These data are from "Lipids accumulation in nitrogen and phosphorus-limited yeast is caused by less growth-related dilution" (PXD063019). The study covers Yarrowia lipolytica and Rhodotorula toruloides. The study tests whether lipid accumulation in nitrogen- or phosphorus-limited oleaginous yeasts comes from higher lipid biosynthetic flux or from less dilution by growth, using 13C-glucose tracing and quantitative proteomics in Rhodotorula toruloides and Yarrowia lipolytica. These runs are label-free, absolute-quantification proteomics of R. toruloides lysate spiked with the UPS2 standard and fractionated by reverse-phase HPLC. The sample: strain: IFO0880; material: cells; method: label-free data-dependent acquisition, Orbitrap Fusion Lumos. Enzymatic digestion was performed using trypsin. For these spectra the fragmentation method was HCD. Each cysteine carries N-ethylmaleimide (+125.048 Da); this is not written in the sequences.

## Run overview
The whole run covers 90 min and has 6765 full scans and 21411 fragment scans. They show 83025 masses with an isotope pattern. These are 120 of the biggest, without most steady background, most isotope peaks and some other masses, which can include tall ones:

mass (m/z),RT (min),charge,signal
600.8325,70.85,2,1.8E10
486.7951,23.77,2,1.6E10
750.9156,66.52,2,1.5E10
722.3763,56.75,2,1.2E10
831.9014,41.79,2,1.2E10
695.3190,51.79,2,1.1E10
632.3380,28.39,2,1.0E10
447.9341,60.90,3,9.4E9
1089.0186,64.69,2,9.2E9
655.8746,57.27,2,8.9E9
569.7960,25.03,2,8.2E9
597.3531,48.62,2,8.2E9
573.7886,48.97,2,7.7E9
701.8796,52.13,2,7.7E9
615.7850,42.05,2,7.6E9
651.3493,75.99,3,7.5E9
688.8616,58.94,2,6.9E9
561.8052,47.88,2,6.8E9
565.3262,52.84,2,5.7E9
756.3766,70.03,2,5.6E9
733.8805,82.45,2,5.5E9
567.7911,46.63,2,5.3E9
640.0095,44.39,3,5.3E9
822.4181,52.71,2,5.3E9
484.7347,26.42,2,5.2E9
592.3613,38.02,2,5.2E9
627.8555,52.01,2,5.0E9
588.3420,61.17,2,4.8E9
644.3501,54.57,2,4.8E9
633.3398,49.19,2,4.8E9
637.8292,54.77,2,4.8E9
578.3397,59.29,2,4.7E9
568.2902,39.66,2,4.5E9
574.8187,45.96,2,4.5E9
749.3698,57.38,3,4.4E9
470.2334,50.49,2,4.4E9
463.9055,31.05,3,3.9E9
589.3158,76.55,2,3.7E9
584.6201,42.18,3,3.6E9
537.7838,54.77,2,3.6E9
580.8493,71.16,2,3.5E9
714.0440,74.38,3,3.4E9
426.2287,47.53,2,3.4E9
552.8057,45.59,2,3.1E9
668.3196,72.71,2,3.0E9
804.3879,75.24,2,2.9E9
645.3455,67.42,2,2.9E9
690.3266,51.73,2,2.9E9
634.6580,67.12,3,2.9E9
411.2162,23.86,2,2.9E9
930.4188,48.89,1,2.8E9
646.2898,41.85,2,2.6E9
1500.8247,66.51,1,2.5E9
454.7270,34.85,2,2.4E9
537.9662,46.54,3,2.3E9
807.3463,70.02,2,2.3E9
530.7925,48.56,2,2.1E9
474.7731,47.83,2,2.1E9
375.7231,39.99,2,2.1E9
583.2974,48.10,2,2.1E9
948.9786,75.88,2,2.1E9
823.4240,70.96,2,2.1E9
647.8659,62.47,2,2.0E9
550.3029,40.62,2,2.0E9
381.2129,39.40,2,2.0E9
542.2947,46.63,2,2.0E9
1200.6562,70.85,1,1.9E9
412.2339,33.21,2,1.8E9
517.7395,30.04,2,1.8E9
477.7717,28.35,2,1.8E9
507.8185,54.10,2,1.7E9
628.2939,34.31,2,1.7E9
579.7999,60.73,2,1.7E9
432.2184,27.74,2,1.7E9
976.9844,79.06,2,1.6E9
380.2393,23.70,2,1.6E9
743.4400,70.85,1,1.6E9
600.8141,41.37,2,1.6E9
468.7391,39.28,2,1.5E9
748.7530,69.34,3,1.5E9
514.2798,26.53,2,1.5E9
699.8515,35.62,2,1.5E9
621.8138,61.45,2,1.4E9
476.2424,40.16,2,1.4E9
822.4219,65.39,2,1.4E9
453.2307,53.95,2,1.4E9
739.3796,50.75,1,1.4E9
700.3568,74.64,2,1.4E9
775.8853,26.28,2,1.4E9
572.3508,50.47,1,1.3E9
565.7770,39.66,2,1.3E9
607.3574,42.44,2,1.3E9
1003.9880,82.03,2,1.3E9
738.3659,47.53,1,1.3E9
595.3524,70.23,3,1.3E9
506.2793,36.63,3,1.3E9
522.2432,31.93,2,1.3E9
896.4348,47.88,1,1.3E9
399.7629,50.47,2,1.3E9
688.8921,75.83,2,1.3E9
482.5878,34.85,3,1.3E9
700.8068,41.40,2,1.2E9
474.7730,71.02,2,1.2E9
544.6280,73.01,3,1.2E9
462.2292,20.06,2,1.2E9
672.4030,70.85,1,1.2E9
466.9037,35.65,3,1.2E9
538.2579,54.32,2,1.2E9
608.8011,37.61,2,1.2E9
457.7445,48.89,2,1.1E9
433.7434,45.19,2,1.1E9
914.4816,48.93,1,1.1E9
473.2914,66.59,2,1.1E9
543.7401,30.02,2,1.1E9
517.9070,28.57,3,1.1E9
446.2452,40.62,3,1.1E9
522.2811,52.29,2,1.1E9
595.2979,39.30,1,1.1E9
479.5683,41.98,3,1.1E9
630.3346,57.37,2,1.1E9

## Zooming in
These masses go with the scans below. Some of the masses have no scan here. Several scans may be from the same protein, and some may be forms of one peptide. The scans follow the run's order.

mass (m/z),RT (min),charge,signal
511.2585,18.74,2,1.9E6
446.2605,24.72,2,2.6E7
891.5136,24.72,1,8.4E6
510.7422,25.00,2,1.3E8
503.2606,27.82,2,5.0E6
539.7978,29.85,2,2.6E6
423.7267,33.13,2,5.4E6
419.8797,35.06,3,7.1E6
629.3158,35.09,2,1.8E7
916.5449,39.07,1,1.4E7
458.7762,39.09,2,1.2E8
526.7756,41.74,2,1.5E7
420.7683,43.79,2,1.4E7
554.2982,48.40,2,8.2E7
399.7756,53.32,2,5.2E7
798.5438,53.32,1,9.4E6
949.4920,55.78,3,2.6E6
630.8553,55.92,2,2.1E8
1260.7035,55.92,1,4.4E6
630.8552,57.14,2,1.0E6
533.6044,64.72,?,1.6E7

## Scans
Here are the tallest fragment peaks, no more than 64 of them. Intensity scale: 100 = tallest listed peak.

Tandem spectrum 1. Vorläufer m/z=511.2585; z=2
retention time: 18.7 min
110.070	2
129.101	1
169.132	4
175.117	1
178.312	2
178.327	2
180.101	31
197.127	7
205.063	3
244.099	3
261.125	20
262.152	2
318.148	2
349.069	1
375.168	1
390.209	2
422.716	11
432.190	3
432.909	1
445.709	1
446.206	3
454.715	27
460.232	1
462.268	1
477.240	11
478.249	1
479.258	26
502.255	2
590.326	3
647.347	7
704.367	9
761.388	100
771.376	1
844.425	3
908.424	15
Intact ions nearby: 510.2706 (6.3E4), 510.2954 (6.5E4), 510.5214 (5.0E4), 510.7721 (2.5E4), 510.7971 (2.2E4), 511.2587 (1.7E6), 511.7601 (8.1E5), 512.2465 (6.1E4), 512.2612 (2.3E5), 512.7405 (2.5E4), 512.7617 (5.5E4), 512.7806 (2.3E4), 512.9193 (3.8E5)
Proposed peptide: IM(+15.99)GGGLSQSR
Certainty: 99%
From: BY PROTMAP: gi|472587108|gb|EMS24607.1| T-complex protein 1 subunit theta [Rhodosporidium toruloides NP11] gi|647394706|emb|CDR35939.1| RHTO0S01e10594g1_1 [Rhodosporidium toruloides] (FGENESH: predicted gene_2.419, A0A0K3C6U1)
Annotation:
  761.388 y8
  454.715 y9^2
  479.258 prec-CH4SO^2
  261.125 b2
  908.424 y9
  477.240 y4
  422.716 y9-CH4SO^2
  704.367 y7
  197.127 b2-CH4SO
  647.347 y6
  205.063 M(+15.99)G internal
  844.425 y9-CH4SO
  446.206 y9-NH3^2
  432.190 b5
  590.326 y5
  390.209 y3
  502.255 prec-H2O^2
  318.148 b3
  262.152 y2
  375.168 b4
  445.709 y9-H2O^2
  175.117 y1

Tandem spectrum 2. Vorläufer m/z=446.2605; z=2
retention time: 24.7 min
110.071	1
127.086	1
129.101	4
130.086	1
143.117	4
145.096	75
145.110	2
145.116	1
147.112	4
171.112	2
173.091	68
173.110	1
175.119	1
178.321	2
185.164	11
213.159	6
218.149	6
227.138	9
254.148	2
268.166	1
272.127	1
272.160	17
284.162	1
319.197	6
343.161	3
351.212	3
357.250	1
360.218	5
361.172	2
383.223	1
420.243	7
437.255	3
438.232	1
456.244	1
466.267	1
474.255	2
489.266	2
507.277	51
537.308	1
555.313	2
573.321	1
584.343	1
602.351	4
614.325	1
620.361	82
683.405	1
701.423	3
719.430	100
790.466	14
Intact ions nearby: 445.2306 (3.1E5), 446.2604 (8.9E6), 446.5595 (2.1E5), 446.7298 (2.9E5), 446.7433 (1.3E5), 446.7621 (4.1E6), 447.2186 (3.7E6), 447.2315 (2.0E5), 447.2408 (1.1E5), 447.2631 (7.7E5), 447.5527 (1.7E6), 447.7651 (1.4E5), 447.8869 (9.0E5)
Proposed peptide: TAVLSTTAK
Certainty: 99%
From: 26S proteasome regulatory subunit RPN2 (FGENESH: predicted gene_3.233, A0A0K3CFE6)
Annotation:
  719.430 y7
  620.361 y6
  145.096 a2
  173.091 b2
  507.277 y5
  272.160 b3
  790.466 y8
  185.164 VL-CO internal
  420.243 y4
  213.159 VL internal
  319.197 y3
  218.149 y2
  360.218 y7^2
  602.351 y6-H2O
  143.117 AV-CO internal
  147.112 y1
  129.101 y1-H2O
  701.423 y7-H2O
  437.255 prec-H2O^2
  351.212 y7-H2O^2
  489.266 y5-H2O
  171.112 AV internal
  555.313 b6-H2O
  254.148 b3-H2O
  361.172 STTA internal
  130.086 y1-NH3
  573.321 b6

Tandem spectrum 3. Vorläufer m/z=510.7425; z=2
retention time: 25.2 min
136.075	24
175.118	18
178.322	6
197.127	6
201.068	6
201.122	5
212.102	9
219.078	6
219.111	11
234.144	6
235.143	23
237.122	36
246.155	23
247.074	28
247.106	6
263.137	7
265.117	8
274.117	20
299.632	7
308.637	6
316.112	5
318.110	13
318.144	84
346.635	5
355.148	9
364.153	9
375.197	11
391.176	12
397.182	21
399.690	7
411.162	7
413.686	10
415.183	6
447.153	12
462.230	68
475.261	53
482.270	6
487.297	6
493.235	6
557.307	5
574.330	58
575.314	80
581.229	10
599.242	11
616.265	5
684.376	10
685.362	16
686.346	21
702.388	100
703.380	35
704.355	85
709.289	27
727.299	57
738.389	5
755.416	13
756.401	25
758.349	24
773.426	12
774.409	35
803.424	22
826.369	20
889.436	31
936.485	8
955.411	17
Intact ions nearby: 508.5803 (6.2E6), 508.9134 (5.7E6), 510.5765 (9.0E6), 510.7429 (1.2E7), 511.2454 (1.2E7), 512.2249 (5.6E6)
Proposed peptide: MDAEVGAATR
Certainty: 95%
From: BY PROTMAP: gi|472586035|gb|EMS23577.1| nuclear GTP-binding protein [Rhodosporidium toruloides NP11] gi|647395562|emb|CDR37075.1| RHTO0S02e10440g1_1 [Rhodosporidium toruloides] (FGENESH: predicted gene_1.121, A0A0K3C720)
Annotation:
  574.330 y6
  727.299 b8-H2O
  475.261 y5
  774.409 y8
  889.436 y9
  247.074 b2
  756.401 y8-H2O
  686.346 y7-NH3
  175.118 y1
  685.362 y7-H2O
  318.110 b3
  447.153 b4
  219.078 a2
  415.183 DAEV internal
  316.112 DAE internal
  557.307 y6-NH3

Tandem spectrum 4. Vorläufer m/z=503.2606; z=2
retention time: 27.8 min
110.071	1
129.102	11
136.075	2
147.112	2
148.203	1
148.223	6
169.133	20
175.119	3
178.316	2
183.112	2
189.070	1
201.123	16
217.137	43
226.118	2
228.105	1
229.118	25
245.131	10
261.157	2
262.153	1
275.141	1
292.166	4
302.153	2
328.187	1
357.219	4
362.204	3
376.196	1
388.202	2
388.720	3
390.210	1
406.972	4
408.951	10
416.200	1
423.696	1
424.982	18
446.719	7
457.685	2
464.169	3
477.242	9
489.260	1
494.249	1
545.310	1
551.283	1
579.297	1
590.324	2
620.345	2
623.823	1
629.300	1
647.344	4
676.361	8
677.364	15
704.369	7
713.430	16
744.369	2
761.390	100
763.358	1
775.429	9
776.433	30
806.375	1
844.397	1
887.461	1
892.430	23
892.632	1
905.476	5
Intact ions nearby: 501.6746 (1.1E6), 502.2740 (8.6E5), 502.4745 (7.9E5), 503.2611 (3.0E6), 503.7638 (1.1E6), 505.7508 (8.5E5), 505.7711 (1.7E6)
Against scan 1, this peptide measures about 16.00 Da lighter. Recurring here: that scan's y1, y2, y3, y4, y5, y6, y7 and y8. Moved by the same mass, divided by the ion's charge: that scan's b2 to 245.131, b3 to 302.153, b5 to 416.200, y9 to 892.430, y9^2 to 446.719.
Proposed peptide: IMGGGLSQSR
Certainty: 99%
From: BY PROTMAP: gi|472587108|gb|EMS24607.1| T-complex protein 1 subunit theta [Rhodosporidium toruloides NP11] gi|647394706|emb|CDR35939.1| RHTO0S01e10594g1_1 [Rhodosporidium toruloides] (FGENESH: predicted gene_2.419, A0A0K3C6U1)
Annotation:
  761.390 y8
  217.137 a2
  892.430 y9
  201.123 LS internal
  245.131 b2
  477.242 y4
  704.369 y7
  446.719 y9^2
  647.344 y6
  175.119 y1
  744.369 b8
  590.324 y5
  183.112 LS-H2O internal
  388.202 a5
  302.153 b3
  494.249 prec-H2O^2
  262.153 y2
  416.200 b5
  390.210 y3
  189.070 MG internal
Probably co-isolated: VEVGGSITNK (2+, m/z 502.27): y1 147.112, b2 229.118, y2 261.157, b3 328.187, y3 362.204, y7 676.361, y8 775.429

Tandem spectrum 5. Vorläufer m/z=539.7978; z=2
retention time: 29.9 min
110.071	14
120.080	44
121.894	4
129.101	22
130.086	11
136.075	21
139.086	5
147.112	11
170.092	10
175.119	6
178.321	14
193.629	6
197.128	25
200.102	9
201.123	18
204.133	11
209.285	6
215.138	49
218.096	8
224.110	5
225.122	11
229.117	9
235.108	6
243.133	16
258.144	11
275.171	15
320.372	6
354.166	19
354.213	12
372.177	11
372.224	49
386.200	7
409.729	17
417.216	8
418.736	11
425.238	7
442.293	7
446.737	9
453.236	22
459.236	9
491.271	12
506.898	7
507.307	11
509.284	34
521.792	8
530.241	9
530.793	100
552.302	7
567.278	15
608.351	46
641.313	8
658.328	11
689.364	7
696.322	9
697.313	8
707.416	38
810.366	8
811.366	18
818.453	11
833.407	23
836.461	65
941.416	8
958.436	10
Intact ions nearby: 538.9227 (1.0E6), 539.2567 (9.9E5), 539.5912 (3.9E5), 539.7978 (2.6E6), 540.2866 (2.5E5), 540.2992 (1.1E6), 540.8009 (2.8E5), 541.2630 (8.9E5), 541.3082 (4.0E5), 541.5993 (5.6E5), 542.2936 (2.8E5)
Proposed peptide: ELEVVHPAGK
Certainty: 99%
From: BY PROTMAP: gi|472587108|gb|EMS24607.1| T-complex protein 1 subunit theta [Rhodosporidium toruloides NP11] gi|647394706|emb|CDR35939.1| RHTO0S01e10594g1_1 [Rhodosporidium toruloides] (FGENESH: predicted gene_2.419, A0A0K3C6U1)
Annotation:
  530.793 prec-H2O^2
  836.461 y8
  215.138 a2
  372.224 y4
  608.351 y6
  707.416 y7
  509.284 y5
  129.101 y1-H2O
  453.236 b4-H2O
  354.166 b3-H2O
  201.123 EV-CO internal
  409.729 y8-H2O^2
  243.133 b2
  275.171 y3
  110.071 imm H
  354.213 y7^2
  818.453 y8-H2O
  204.133 y2
  225.122 b2-H2O
  147.112 y1
  130.086 y1-NH3
  258.144 y3-NH3
  418.736 y8^2
  372.177 b3
  229.117 EV internal
  552.302 b5-H2O
  689.364 b6-H2O
Probably co-isolated: KWQSQFNEYEQK (3+, m/z 538.92): y4 567.278, b5 658.328, y5 696.322, y6 810.366

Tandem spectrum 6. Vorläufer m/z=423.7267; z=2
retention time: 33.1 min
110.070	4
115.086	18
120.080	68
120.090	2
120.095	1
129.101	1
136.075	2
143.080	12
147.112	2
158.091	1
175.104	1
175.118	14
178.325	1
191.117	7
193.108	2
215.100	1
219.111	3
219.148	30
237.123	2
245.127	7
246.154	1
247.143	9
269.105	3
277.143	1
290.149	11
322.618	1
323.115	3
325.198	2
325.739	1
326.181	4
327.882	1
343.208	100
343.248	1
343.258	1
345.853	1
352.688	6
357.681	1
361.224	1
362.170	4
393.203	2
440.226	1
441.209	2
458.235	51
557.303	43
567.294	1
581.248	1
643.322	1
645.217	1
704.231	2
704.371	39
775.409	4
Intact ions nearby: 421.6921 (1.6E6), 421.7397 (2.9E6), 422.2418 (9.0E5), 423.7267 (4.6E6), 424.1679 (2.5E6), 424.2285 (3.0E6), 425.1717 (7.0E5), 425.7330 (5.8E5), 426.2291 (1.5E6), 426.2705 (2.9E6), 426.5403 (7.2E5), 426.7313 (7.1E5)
Proposed peptide: AAFVDPAR
Certainty: 99%
From: 26S proteasome regulatory subunit RPN2 (FGENESH: predicted gene_3.233, A0A0K3CFE6)
Annotation:
  343.208 y3
  120.080 imm F
  458.235 y4
  557.303 y5
  704.371 y6
  219.148 FV-CO internal
  115.086 a2
  175.118 y1
  143.080 b2
  290.149 b3
  247.143 FV internal
  191.117 AF-CO internal
  352.688 y6^2
  775.409 y7
  362.170 FVD internal
  326.181 y3-NH3
  219.111 AF internal
  441.209 y4-NH3
  325.198 y3-H2O
  246.154 y2
  440.226 y4-H2O
  158.091 y1-NH3
  215.100 VD internal

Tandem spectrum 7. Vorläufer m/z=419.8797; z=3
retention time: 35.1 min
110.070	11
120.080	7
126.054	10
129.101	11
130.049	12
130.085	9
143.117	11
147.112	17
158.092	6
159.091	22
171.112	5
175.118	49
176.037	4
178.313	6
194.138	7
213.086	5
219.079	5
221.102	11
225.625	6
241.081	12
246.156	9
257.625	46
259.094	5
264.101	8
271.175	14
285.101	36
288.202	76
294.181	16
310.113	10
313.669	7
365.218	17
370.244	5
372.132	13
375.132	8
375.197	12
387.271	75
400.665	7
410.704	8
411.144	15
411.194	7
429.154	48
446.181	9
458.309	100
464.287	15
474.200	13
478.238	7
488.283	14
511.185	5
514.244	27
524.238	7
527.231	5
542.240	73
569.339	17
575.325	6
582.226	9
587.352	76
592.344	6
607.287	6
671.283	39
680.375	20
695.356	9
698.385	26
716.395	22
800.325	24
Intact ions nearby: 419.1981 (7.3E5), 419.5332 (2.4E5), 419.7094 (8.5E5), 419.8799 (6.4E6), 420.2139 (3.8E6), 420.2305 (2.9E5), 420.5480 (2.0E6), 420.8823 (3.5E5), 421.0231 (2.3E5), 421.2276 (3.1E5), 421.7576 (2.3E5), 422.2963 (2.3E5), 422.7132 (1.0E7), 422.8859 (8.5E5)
Proposed peptide: M(+15.99)HSGIEEAVIR
Certainty: 99%
From: BY PROTMAP: gi|472587108|gb|EMS24607.1| T-complex protein 1 subunit theta [Rhodosporidium toruloides NP11] gi|647394706|emb|CDR35939.1| RHTO0S01e10594g1_1 [Rhodosporidium toruloides] (FGENESH: predicted gene_2.419, A0A0K3C6U1)
Annotation:
  458.309 y4
  587.352 y5
  288.202 y2
  387.271 y3
  542.240 b5
  175.118 y1
  429.154 b4
  671.283 b6
  285.101 b2
  514.244 a5
  698.385 y6-H2O
  800.325 b7
  716.395 y6
  569.339 y5-H2O
  294.181 y5^2
  411.144 b4-H2O
  271.175 y2-NH3
  372.132 b3
  241.081 EE-H2O internal
  110.070 imm H
  143.117 GI-CO internal
  221.102 b2-CH4SO
  194.138 y3^2
  478.238 b5-CH4SO
  400.665 b7^2
  158.092 y1-NH3
  171.112 GI internal
  370.244 y3-NH3
  259.094 EE internal

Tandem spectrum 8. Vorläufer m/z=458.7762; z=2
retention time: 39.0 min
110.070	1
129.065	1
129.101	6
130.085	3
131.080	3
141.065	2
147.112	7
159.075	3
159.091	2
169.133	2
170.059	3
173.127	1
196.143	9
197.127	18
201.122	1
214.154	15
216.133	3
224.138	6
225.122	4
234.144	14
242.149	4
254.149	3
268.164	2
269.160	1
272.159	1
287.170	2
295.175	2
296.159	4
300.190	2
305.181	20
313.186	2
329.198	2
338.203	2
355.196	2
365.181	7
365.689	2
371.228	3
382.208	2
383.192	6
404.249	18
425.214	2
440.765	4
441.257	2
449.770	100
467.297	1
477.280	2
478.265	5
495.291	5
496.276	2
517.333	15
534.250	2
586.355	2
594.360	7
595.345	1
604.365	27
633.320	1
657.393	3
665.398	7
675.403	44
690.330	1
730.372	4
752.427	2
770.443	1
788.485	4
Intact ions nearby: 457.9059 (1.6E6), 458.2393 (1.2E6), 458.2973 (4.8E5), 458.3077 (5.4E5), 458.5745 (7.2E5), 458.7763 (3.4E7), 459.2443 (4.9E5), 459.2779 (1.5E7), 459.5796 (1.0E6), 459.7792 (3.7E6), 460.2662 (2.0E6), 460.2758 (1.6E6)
Proposed peptide: QLASLVASK
Certainty: 99%
From: 26S proteasome regulatory subunit RPN2 (FGENESH: predicted gene_3.233, A0A0K3CFE6)
Annotation:
  449.770 prec-H2O^2
  675.403 y7
  604.365 y6
  305.181 y3
  404.249 y4
  214.154 a2
  517.333 y5
  234.144 y2
  147.112 y1
  594.360 b6-H2O
  665.398 b7-H2O
  224.138 b2-H2O
  383.192 b4-NH3
  129.101 y1-H2O
  495.291 b5-H2O
  788.485 y8
  225.122 b2-NH3
  242.149 b2
  296.159 b3-NH3
  216.133 y2-H2O
  254.149 LAS-H2O internal
  131.080 AS-CO internal
  130.085 y1-NH3
  657.393 y7-H2O
  159.075 AS internal
  371.228 ASLV internal
  752.427 b8-H2O
  496.276 b5-NH3
  382.208 b4-H2O
  329.198 y7-H2O^2
  295.175 b3-H2O
  338.203 y7^2
  141.065 AS-H2O internal
  287.170 y3-H2O
  586.355 y6-H2O
  313.186 b3
  300.190 SLV internal
  201.122 SL internal
  595.345 b6-NH3
  272.159 LAS internal
  173.127 SL-CO internal
  770.443 b8

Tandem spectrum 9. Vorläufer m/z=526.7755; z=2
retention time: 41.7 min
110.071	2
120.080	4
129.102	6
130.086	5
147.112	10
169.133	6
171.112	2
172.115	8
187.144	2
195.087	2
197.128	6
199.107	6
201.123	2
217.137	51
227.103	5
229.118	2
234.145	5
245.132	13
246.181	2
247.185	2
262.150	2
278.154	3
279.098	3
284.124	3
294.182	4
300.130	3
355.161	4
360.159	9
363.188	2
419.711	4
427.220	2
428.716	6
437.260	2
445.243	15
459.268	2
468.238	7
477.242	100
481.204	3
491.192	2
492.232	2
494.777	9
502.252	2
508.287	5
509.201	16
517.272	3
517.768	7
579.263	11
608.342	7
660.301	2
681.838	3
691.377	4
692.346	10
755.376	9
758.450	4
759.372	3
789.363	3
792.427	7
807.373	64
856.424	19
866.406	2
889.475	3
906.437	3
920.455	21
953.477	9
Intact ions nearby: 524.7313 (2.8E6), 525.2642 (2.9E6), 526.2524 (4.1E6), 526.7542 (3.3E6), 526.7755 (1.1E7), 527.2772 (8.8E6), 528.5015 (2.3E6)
Proposed peptide: VPTM(+15.99)GSGLFK
Certainty: 99%
From: BY PROTMAP: gi|472587108|gb|EMS24607.1| T-complex protein 1 subunit theta [Rhodosporidium toruloides NP11] gi|647394706|emb|CDR35939.1| RHTO0S01e10594g1_1 [Rhodosporidium toruloides] (FGENESH: predicted gene_2.419, A0A0K3C6U1)
Annotation:
  477.242 y9^2
  856.424 y8
  445.243 y9-CH4SO^2
  147.112 y1
  755.376 y7
  494.777 prec-CH4SO^2
  953.477 y9
  792.427 y8-CH4SO
  517.768 prec-H2O^2
  608.342 y6
  468.238 y9-H2O^2
  169.133 a2
  129.102 y1-H2O
  197.128 b2
  428.716 y8^2
  130.086 y1-NH3
  120.080 imm F
  419.711 y8-H2O^2
  294.182 y2
  691.377 y7-CH4SO
  759.372 b8
  906.437 b9
  889.475 y9-CH4SO

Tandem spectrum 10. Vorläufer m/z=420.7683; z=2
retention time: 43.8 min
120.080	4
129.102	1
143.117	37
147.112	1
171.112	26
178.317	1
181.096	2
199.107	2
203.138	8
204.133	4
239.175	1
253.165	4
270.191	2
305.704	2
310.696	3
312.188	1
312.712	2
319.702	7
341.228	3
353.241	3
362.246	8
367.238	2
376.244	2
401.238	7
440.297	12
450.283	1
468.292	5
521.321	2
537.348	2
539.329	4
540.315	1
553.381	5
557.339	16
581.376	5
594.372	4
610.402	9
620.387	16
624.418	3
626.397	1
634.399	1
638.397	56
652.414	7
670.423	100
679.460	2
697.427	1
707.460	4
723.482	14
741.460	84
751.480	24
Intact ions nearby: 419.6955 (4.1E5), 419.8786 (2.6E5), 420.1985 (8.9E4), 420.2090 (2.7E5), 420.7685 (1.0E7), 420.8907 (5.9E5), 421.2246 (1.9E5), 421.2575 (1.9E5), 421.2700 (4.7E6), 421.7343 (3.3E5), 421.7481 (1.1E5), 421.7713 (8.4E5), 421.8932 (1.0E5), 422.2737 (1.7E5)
Proposed peptide: VAIRPTLA
Certainty: 99%
From: BY PROTMAP: gi|472587108|gb|EMS24607.1| T-complex protein 1 subunit theta [Rhodosporidium toruloides NP11] gi|647394706|emb|CDR35939.1| RHTO0S01e10594g1_1 [Rhodosporidium toruloides] (FGENESH: predicted gene_2.419, A0A0K3C6U1)
Annotation:
  670.423 y6
  741.460 y7
  638.397 b6
  143.117 a2
  171.112 b2
  751.480 b7
  620.387 b6-H2O
  557.339 y5
  723.482 a7
  440.297 b4
  610.402 a6
  203.138 y2
  652.414 y6-H2O
  401.238 y4
  319.702 b6^2
  468.292 IRPT internal
  539.329 y5-H2O
  341.228 AIR internal
  310.696 b6-H2O^2
  199.107 PT internal
  270.191 IR internal
  367.238 b7-H2O^2
  537.348 b5
  376.244 b7^2
  181.096 PT-H2O internal
  540.315 y5-NH3
  312.188 PTL internal

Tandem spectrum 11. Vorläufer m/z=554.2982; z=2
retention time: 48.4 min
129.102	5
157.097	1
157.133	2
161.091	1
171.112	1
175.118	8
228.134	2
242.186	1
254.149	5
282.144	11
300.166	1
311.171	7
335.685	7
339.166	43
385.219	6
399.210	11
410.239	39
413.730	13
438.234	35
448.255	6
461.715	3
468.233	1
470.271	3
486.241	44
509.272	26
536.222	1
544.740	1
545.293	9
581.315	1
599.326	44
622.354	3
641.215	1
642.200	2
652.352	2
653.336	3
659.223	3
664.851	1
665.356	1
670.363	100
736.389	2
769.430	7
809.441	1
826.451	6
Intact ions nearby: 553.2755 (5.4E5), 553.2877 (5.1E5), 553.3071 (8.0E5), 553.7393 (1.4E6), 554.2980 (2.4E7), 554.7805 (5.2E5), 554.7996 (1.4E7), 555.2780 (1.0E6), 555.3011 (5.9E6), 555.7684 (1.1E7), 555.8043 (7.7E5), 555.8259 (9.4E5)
Proposed peptide: (-17.03)-QGLGVALSSHR
Certainty: 99%
From: 26S proteasome regulatory subunit RPN2 (FGENESH: predicted gene_3.233, A0A0K3CFE6)
Annotation:
  670.363 y6
  599.326 y5
  486.241 y4
  339.166 b4
  410.239 a5
  438.234 b5
  509.272 b6
  413.730 y8^2
  399.210 y3
  282.144 b3
  545.293 prec-H2O^2
  175.118 y1
  335.685 y6^2
  311.171 a4
  769.430 y7
  385.219 y7^2
  826.451 y8
  129.102 GV-CO internal
  254.149 a3
  470.271 y9^2
  653.336 y6-NH3
  622.354 b7
  652.352 y6-H2O
  228.134 GLG internal
  300.166 y5^2
  581.315 y5-H2O
  157.097 GV internal
  468.233 y4-H2O
  171.112 GL internal

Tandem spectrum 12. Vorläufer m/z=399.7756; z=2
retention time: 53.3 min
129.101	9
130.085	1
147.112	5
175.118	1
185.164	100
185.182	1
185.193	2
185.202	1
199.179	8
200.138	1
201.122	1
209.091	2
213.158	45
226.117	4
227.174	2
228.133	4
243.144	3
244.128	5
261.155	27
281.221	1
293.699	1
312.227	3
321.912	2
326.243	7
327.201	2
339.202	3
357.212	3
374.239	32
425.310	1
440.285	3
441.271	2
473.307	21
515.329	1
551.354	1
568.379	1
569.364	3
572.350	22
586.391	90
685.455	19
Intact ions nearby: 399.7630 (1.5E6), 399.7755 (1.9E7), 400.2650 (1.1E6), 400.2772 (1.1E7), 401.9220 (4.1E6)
Proposed peptide: LVLVLNK
Certainty: 99%
From: BY PROTMAP: gi|472586035|gb|EMS23577.1| nuclear GTP-binding protein [Rhodosporidium toruloides NP11] gi|647395562|emb|CDR37075.1| RHTO0S02e10440g1_1 [Rhodosporidium toruloides] (FGENESH: predicted gene_1.121, A0A0K3C720)
Annotation:
  185.164 a2
  586.391 y5
  213.158 b2
  374.239 y3
  261.155 y2
  473.307 y4
  685.455 y6
  129.101 y1-H2O
  326.243 b3
  244.128 y2-NH3
  147.112 y1
  228.133 LN internal
  357.212 y3-NH3
  569.364 y5-NH3
  440.285 LVLN internal
  243.144 y2-H2O
  312.227 VLV internal
  327.201 VLN internal
  293.699 y5^2
  130.085 y1-NH3
  200.138 LN-CO internal
  425.310 b4

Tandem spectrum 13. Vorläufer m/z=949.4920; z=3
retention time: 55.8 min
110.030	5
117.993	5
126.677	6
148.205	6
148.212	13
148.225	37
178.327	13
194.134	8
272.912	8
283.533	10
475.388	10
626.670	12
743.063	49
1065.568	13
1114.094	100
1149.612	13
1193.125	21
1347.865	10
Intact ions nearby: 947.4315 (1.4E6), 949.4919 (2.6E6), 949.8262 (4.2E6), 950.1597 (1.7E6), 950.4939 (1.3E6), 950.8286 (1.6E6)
Proposed peptide: no reliable match

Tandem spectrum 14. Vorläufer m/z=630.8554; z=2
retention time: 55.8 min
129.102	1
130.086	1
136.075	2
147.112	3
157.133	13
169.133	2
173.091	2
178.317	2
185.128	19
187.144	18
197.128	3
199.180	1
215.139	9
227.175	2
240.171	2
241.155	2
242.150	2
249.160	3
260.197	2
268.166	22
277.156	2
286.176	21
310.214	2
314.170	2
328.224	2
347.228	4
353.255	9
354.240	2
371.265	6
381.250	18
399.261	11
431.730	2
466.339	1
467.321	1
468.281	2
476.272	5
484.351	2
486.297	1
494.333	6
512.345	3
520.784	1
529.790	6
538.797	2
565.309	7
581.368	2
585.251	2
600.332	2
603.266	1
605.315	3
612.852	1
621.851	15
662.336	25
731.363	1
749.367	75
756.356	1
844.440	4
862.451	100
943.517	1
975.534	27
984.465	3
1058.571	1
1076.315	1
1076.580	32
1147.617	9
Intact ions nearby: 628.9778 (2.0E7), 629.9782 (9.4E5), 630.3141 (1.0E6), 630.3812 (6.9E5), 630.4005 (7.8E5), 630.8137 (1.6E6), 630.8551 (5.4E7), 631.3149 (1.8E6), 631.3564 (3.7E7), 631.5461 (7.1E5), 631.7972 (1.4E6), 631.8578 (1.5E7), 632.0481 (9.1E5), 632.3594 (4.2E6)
Proposed peptide: LATILSGEESIK
Certainty: 99%
From: 26S proteasome regulatory subunit RPN2 (FGENESH: predicted gene_3.233, A0A0K3CFE6)
Annotation:
  862.451 y8
  749.367 y7
  1076.580 y10
  975.534 y9
  662.336 y6
  268.166 b3-H2O
  286.176 b3
  185.128 b2
  187.144 TI-CO internal
  381.250 b4-H2O
  621.851 prec-H2O^2
  157.133 a2
  399.261 b4
  1147.617 y11
  215.139 TI internal
  565.309 y11-H2O^2
  371.265 a4
  529.790 y10-H2O^2
  494.333 b5-H2O
  476.272 y4
  347.228 y3
  844.440 y8-H2O
  197.128 TI-H2O internal
  147.112 y1
  605.315 y5
  512.345 b5
  328.224 TIL internal
  484.351 a5
  431.730 y8^2
  260.197 y2
  538.797 y10^2
  581.368 b6-H2O
  227.175 IL internal
  310.214 TIL-H2O internal
  173.091 AT internal
  731.363 y7-H2O
  199.180 IL-CO internal
  129.102 y1-H2O
  1058.571 y10-H2O
  130.086 y1-NH3

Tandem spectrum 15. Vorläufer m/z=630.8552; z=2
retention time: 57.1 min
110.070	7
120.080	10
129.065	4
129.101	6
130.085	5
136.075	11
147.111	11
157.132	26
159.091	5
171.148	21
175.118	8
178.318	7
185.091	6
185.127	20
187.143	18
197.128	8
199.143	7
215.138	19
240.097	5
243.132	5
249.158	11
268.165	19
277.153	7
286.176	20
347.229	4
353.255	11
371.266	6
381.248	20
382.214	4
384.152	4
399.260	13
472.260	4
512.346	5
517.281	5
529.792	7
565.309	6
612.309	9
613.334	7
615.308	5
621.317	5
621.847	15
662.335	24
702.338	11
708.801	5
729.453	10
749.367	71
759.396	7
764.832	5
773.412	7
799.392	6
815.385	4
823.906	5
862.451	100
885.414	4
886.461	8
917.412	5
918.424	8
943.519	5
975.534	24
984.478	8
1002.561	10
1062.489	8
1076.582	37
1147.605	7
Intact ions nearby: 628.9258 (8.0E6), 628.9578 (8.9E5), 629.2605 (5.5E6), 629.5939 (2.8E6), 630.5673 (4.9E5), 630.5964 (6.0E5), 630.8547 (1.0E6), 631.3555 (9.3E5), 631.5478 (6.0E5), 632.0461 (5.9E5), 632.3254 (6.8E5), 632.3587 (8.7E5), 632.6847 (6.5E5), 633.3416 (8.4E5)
The same precursor as scan 14. Recurring here: that scan's b5, y1, y3, y6, y7, y8, y9 and y10.
Proposed peptide: LATILSGEESIK
Certainty: 99%
From: 26S proteasome regulatory subunit RPN2 (FGENESH: predicted gene_3.233, A0A0K3CFE6)
Annotation:
  862.451 y8
  749.367 y7
  1076.582 y10
  157.132 a2
  975.534 y9
  662.335 y6
  185.127 b2
  286.176 b3
  381.248 b4-H2O
  268.165 b3-H2O
  215.138 TI internal
  187.143 TI-CO internal
  621.847 prec-H2O^2
  399.260 b4
  147.111 y1
  197.128 TI-H2O internal
  529.792 y10-H2O^2
  565.309 y11-H2O^2
  371.266 a4
  129.101 y1-H2O
  130.085 y1-NH3
  512.346 b5
  347.229 y3

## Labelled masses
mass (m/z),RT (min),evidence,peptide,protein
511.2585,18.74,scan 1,IM(+15.99)GGGLSQSR,BY PROTMAP: gi|472587108|gb|EMS24607.1| T-complex protein 1 subunit theta [Rhodosporidium toruloides NP11] gi|647394706|emb|CDR35939.1| RHTO0S01e10594g1_1 [Rhodosporidium toruloides] (A0A0K3C6U1)
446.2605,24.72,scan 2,TAVLSTTAK,26S proteasome regulatory subunit RPN2 (A0A0K3CFE6)
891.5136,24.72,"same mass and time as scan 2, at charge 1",TAVLSTTAK,26S proteasome regulatory subunit RPN2 (A0A0K3CFE6)
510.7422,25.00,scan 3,MDAEVGAATR,BY PROTMAP: gi|472586035|gb|EMS23577.1| nuclear GTP-binding protein [Rhodosporidium toruloides NP11] gi|647395562|emb|CDR37075.1| RHTO0S02e10440g1_1 [Rhodosporidium toruloides] (A0A0K3C720)
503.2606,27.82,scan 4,IMGGGLSQSR,BY PROTMAP: gi|472587108|gb|EMS24607.1| T-complex protein 1 subunit theta [Rhodosporidium toruloides NP11] gi|647394706|emb|CDR35939.1| RHTO0S01e10594g1_1 [Rhodosporidium toruloides] (A0A0K3C6U1)
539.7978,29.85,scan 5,ELEVVHPAGK,BY PROTMAP: gi|472587108|gb|EMS24607.1| T-complex protein 1 subunit theta [Rhodosporidium toruloides NP11] gi|647394706|emb|CDR35939.1| RHTO0S01e10594g1_1 [Rhodosporidium toruloides] (A0A0K3C6U1)
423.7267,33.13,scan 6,AAFVDPAR,26S proteasome regulatory subunit RPN2 (A0A0K3CFE6)
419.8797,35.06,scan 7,M(+15.99)HSGIEEAVIR,BY PROTMAP: gi|472587108|gb|EMS24607.1| T-complex protein 1 subunit theta [Rhodosporidium toruloides NP11] gi|647394706|emb|CDR35939.1| RHTO0S01e10594g1_1 [Rhodosporidium toruloides] (A0A0K3C6U1)
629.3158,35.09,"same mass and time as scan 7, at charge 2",M(+15.99)HSGIEEAVIR,BY PROTMAP: gi|472587108|gb|EMS24607.1| T-complex protein 1 subunit theta [Rhodosporidium toruloides NP11] gi|647394706|emb|CDR35939.1| RHTO0S01e10594g1_1 [Rhodosporidium toruloides] (A0A0K3C6U1)
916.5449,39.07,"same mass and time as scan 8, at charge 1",QLASLVASK,26S proteasome regulatory subunit RPN2 (A0A0K3CFE6)
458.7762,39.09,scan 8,QLASLVASK,26S proteasome regulatory subunit RPN2 (A0A0K3CFE6)
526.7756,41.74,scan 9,VPTM(+15.99)GSGLFK,BY PROTMAP: gi|472587108|gb|EMS24607.1| T-complex protein 1 subunit theta [Rhodosporidium toruloides NP11] gi|647394706|emb|CDR35939.1| RHTO0S01e10594g1_1 [Rhodosporidium toruloides] (A0A0K3C6U1)
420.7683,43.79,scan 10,VAIRPTLA,BY PROTMAP: gi|472587108|gb|EMS24607.1| T-complex protein 1 subunit theta [Rhodosporidium toruloides NP11] gi|647394706|emb|CDR35939.1| RHTO0S01e10594g1_1 [Rhodosporidium toruloides] (A0A0K3C6U1)
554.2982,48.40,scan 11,(-17.03)-QGLGVALSSHR,26S proteasome regulatory subunit RPN2 (A0A0K3CFE6)
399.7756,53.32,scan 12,LVLVLNK,BY PROTMAP: gi|472586035|gb|EMS23577.1| nuclear GTP-binding protein [Rhodosporidium toruloides NP11] gi|647395562|emb|CDR37075.1| RHTO0S02e10440g1_1 [Rhodosporidium toruloides] (A0A0K3C720)
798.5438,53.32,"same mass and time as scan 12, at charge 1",LVLVLNK,BY PROTMAP: gi|472586035|gb|EMS23577.1| nuclear GTP-binding protein [Rhodosporidium toruloides NP11] gi|647395562|emb|CDR37075.1| RHTO0S02e10440g1_1 [Rhodosporidium toruloides] (A0A0K3C720)
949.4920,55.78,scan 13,unknown,-
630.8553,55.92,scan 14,LATILSGEESIK,26S proteasome regulatory subunit RPN2 (A0A0K3CFE6)
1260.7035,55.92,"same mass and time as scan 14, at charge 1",LATILSGEESIK,26S proteasome regulatory subunit RPN2 (A0A0K3CFE6)
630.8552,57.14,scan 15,LATILSGEESIK,26S proteasome regulatory subunit RPN2 (A0A0K3CFE6)
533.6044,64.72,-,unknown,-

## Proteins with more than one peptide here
- Scans 1, 4, 5, 7, 9 and 10: 5 peptides of BY PROTMAP: gi|472587108|gb|EMS24607.1| T-complex protein 1 subunit theta [Rhodosporidium toruloides NP11] gi|647394706|emb|CDR35939.1| RHTO0S01e10594g1_1 [Rhodosporidium toruloides] (FGENESH: predicted gene_2.419, A0A0K3C6U1). These scans cover residues 5-14, 19-29, 83-92, 170-177 and 216-225 of its 555 residues.
- Scans 2, 6, 8, 11, 14 and 15: 5 peptides of 26S proteasome regulatory subunit RPN2 (FGENESH: predicted gene_3.233, A0A0K3CFE6). These scans cover residues 58-66, 126-133, 161-171, 325-336 and 836-844 of its 1035 residues.
- Scans 3 and 12: 2 peptides of BY PROTMAP: gi|472586035|gb|EMS23577.1| nuclear GTP-binding protein [Rhodosporidium toruloides NP11] gi|647395562|emb|CDR37075.1| RHTO0S02e10440g1_1 [Rhodosporidium toruloides] (FGENESH: predicted gene_1.121, A0A0K3C720). These scans cover residues 182-188 and 656-665 of its 727 residues.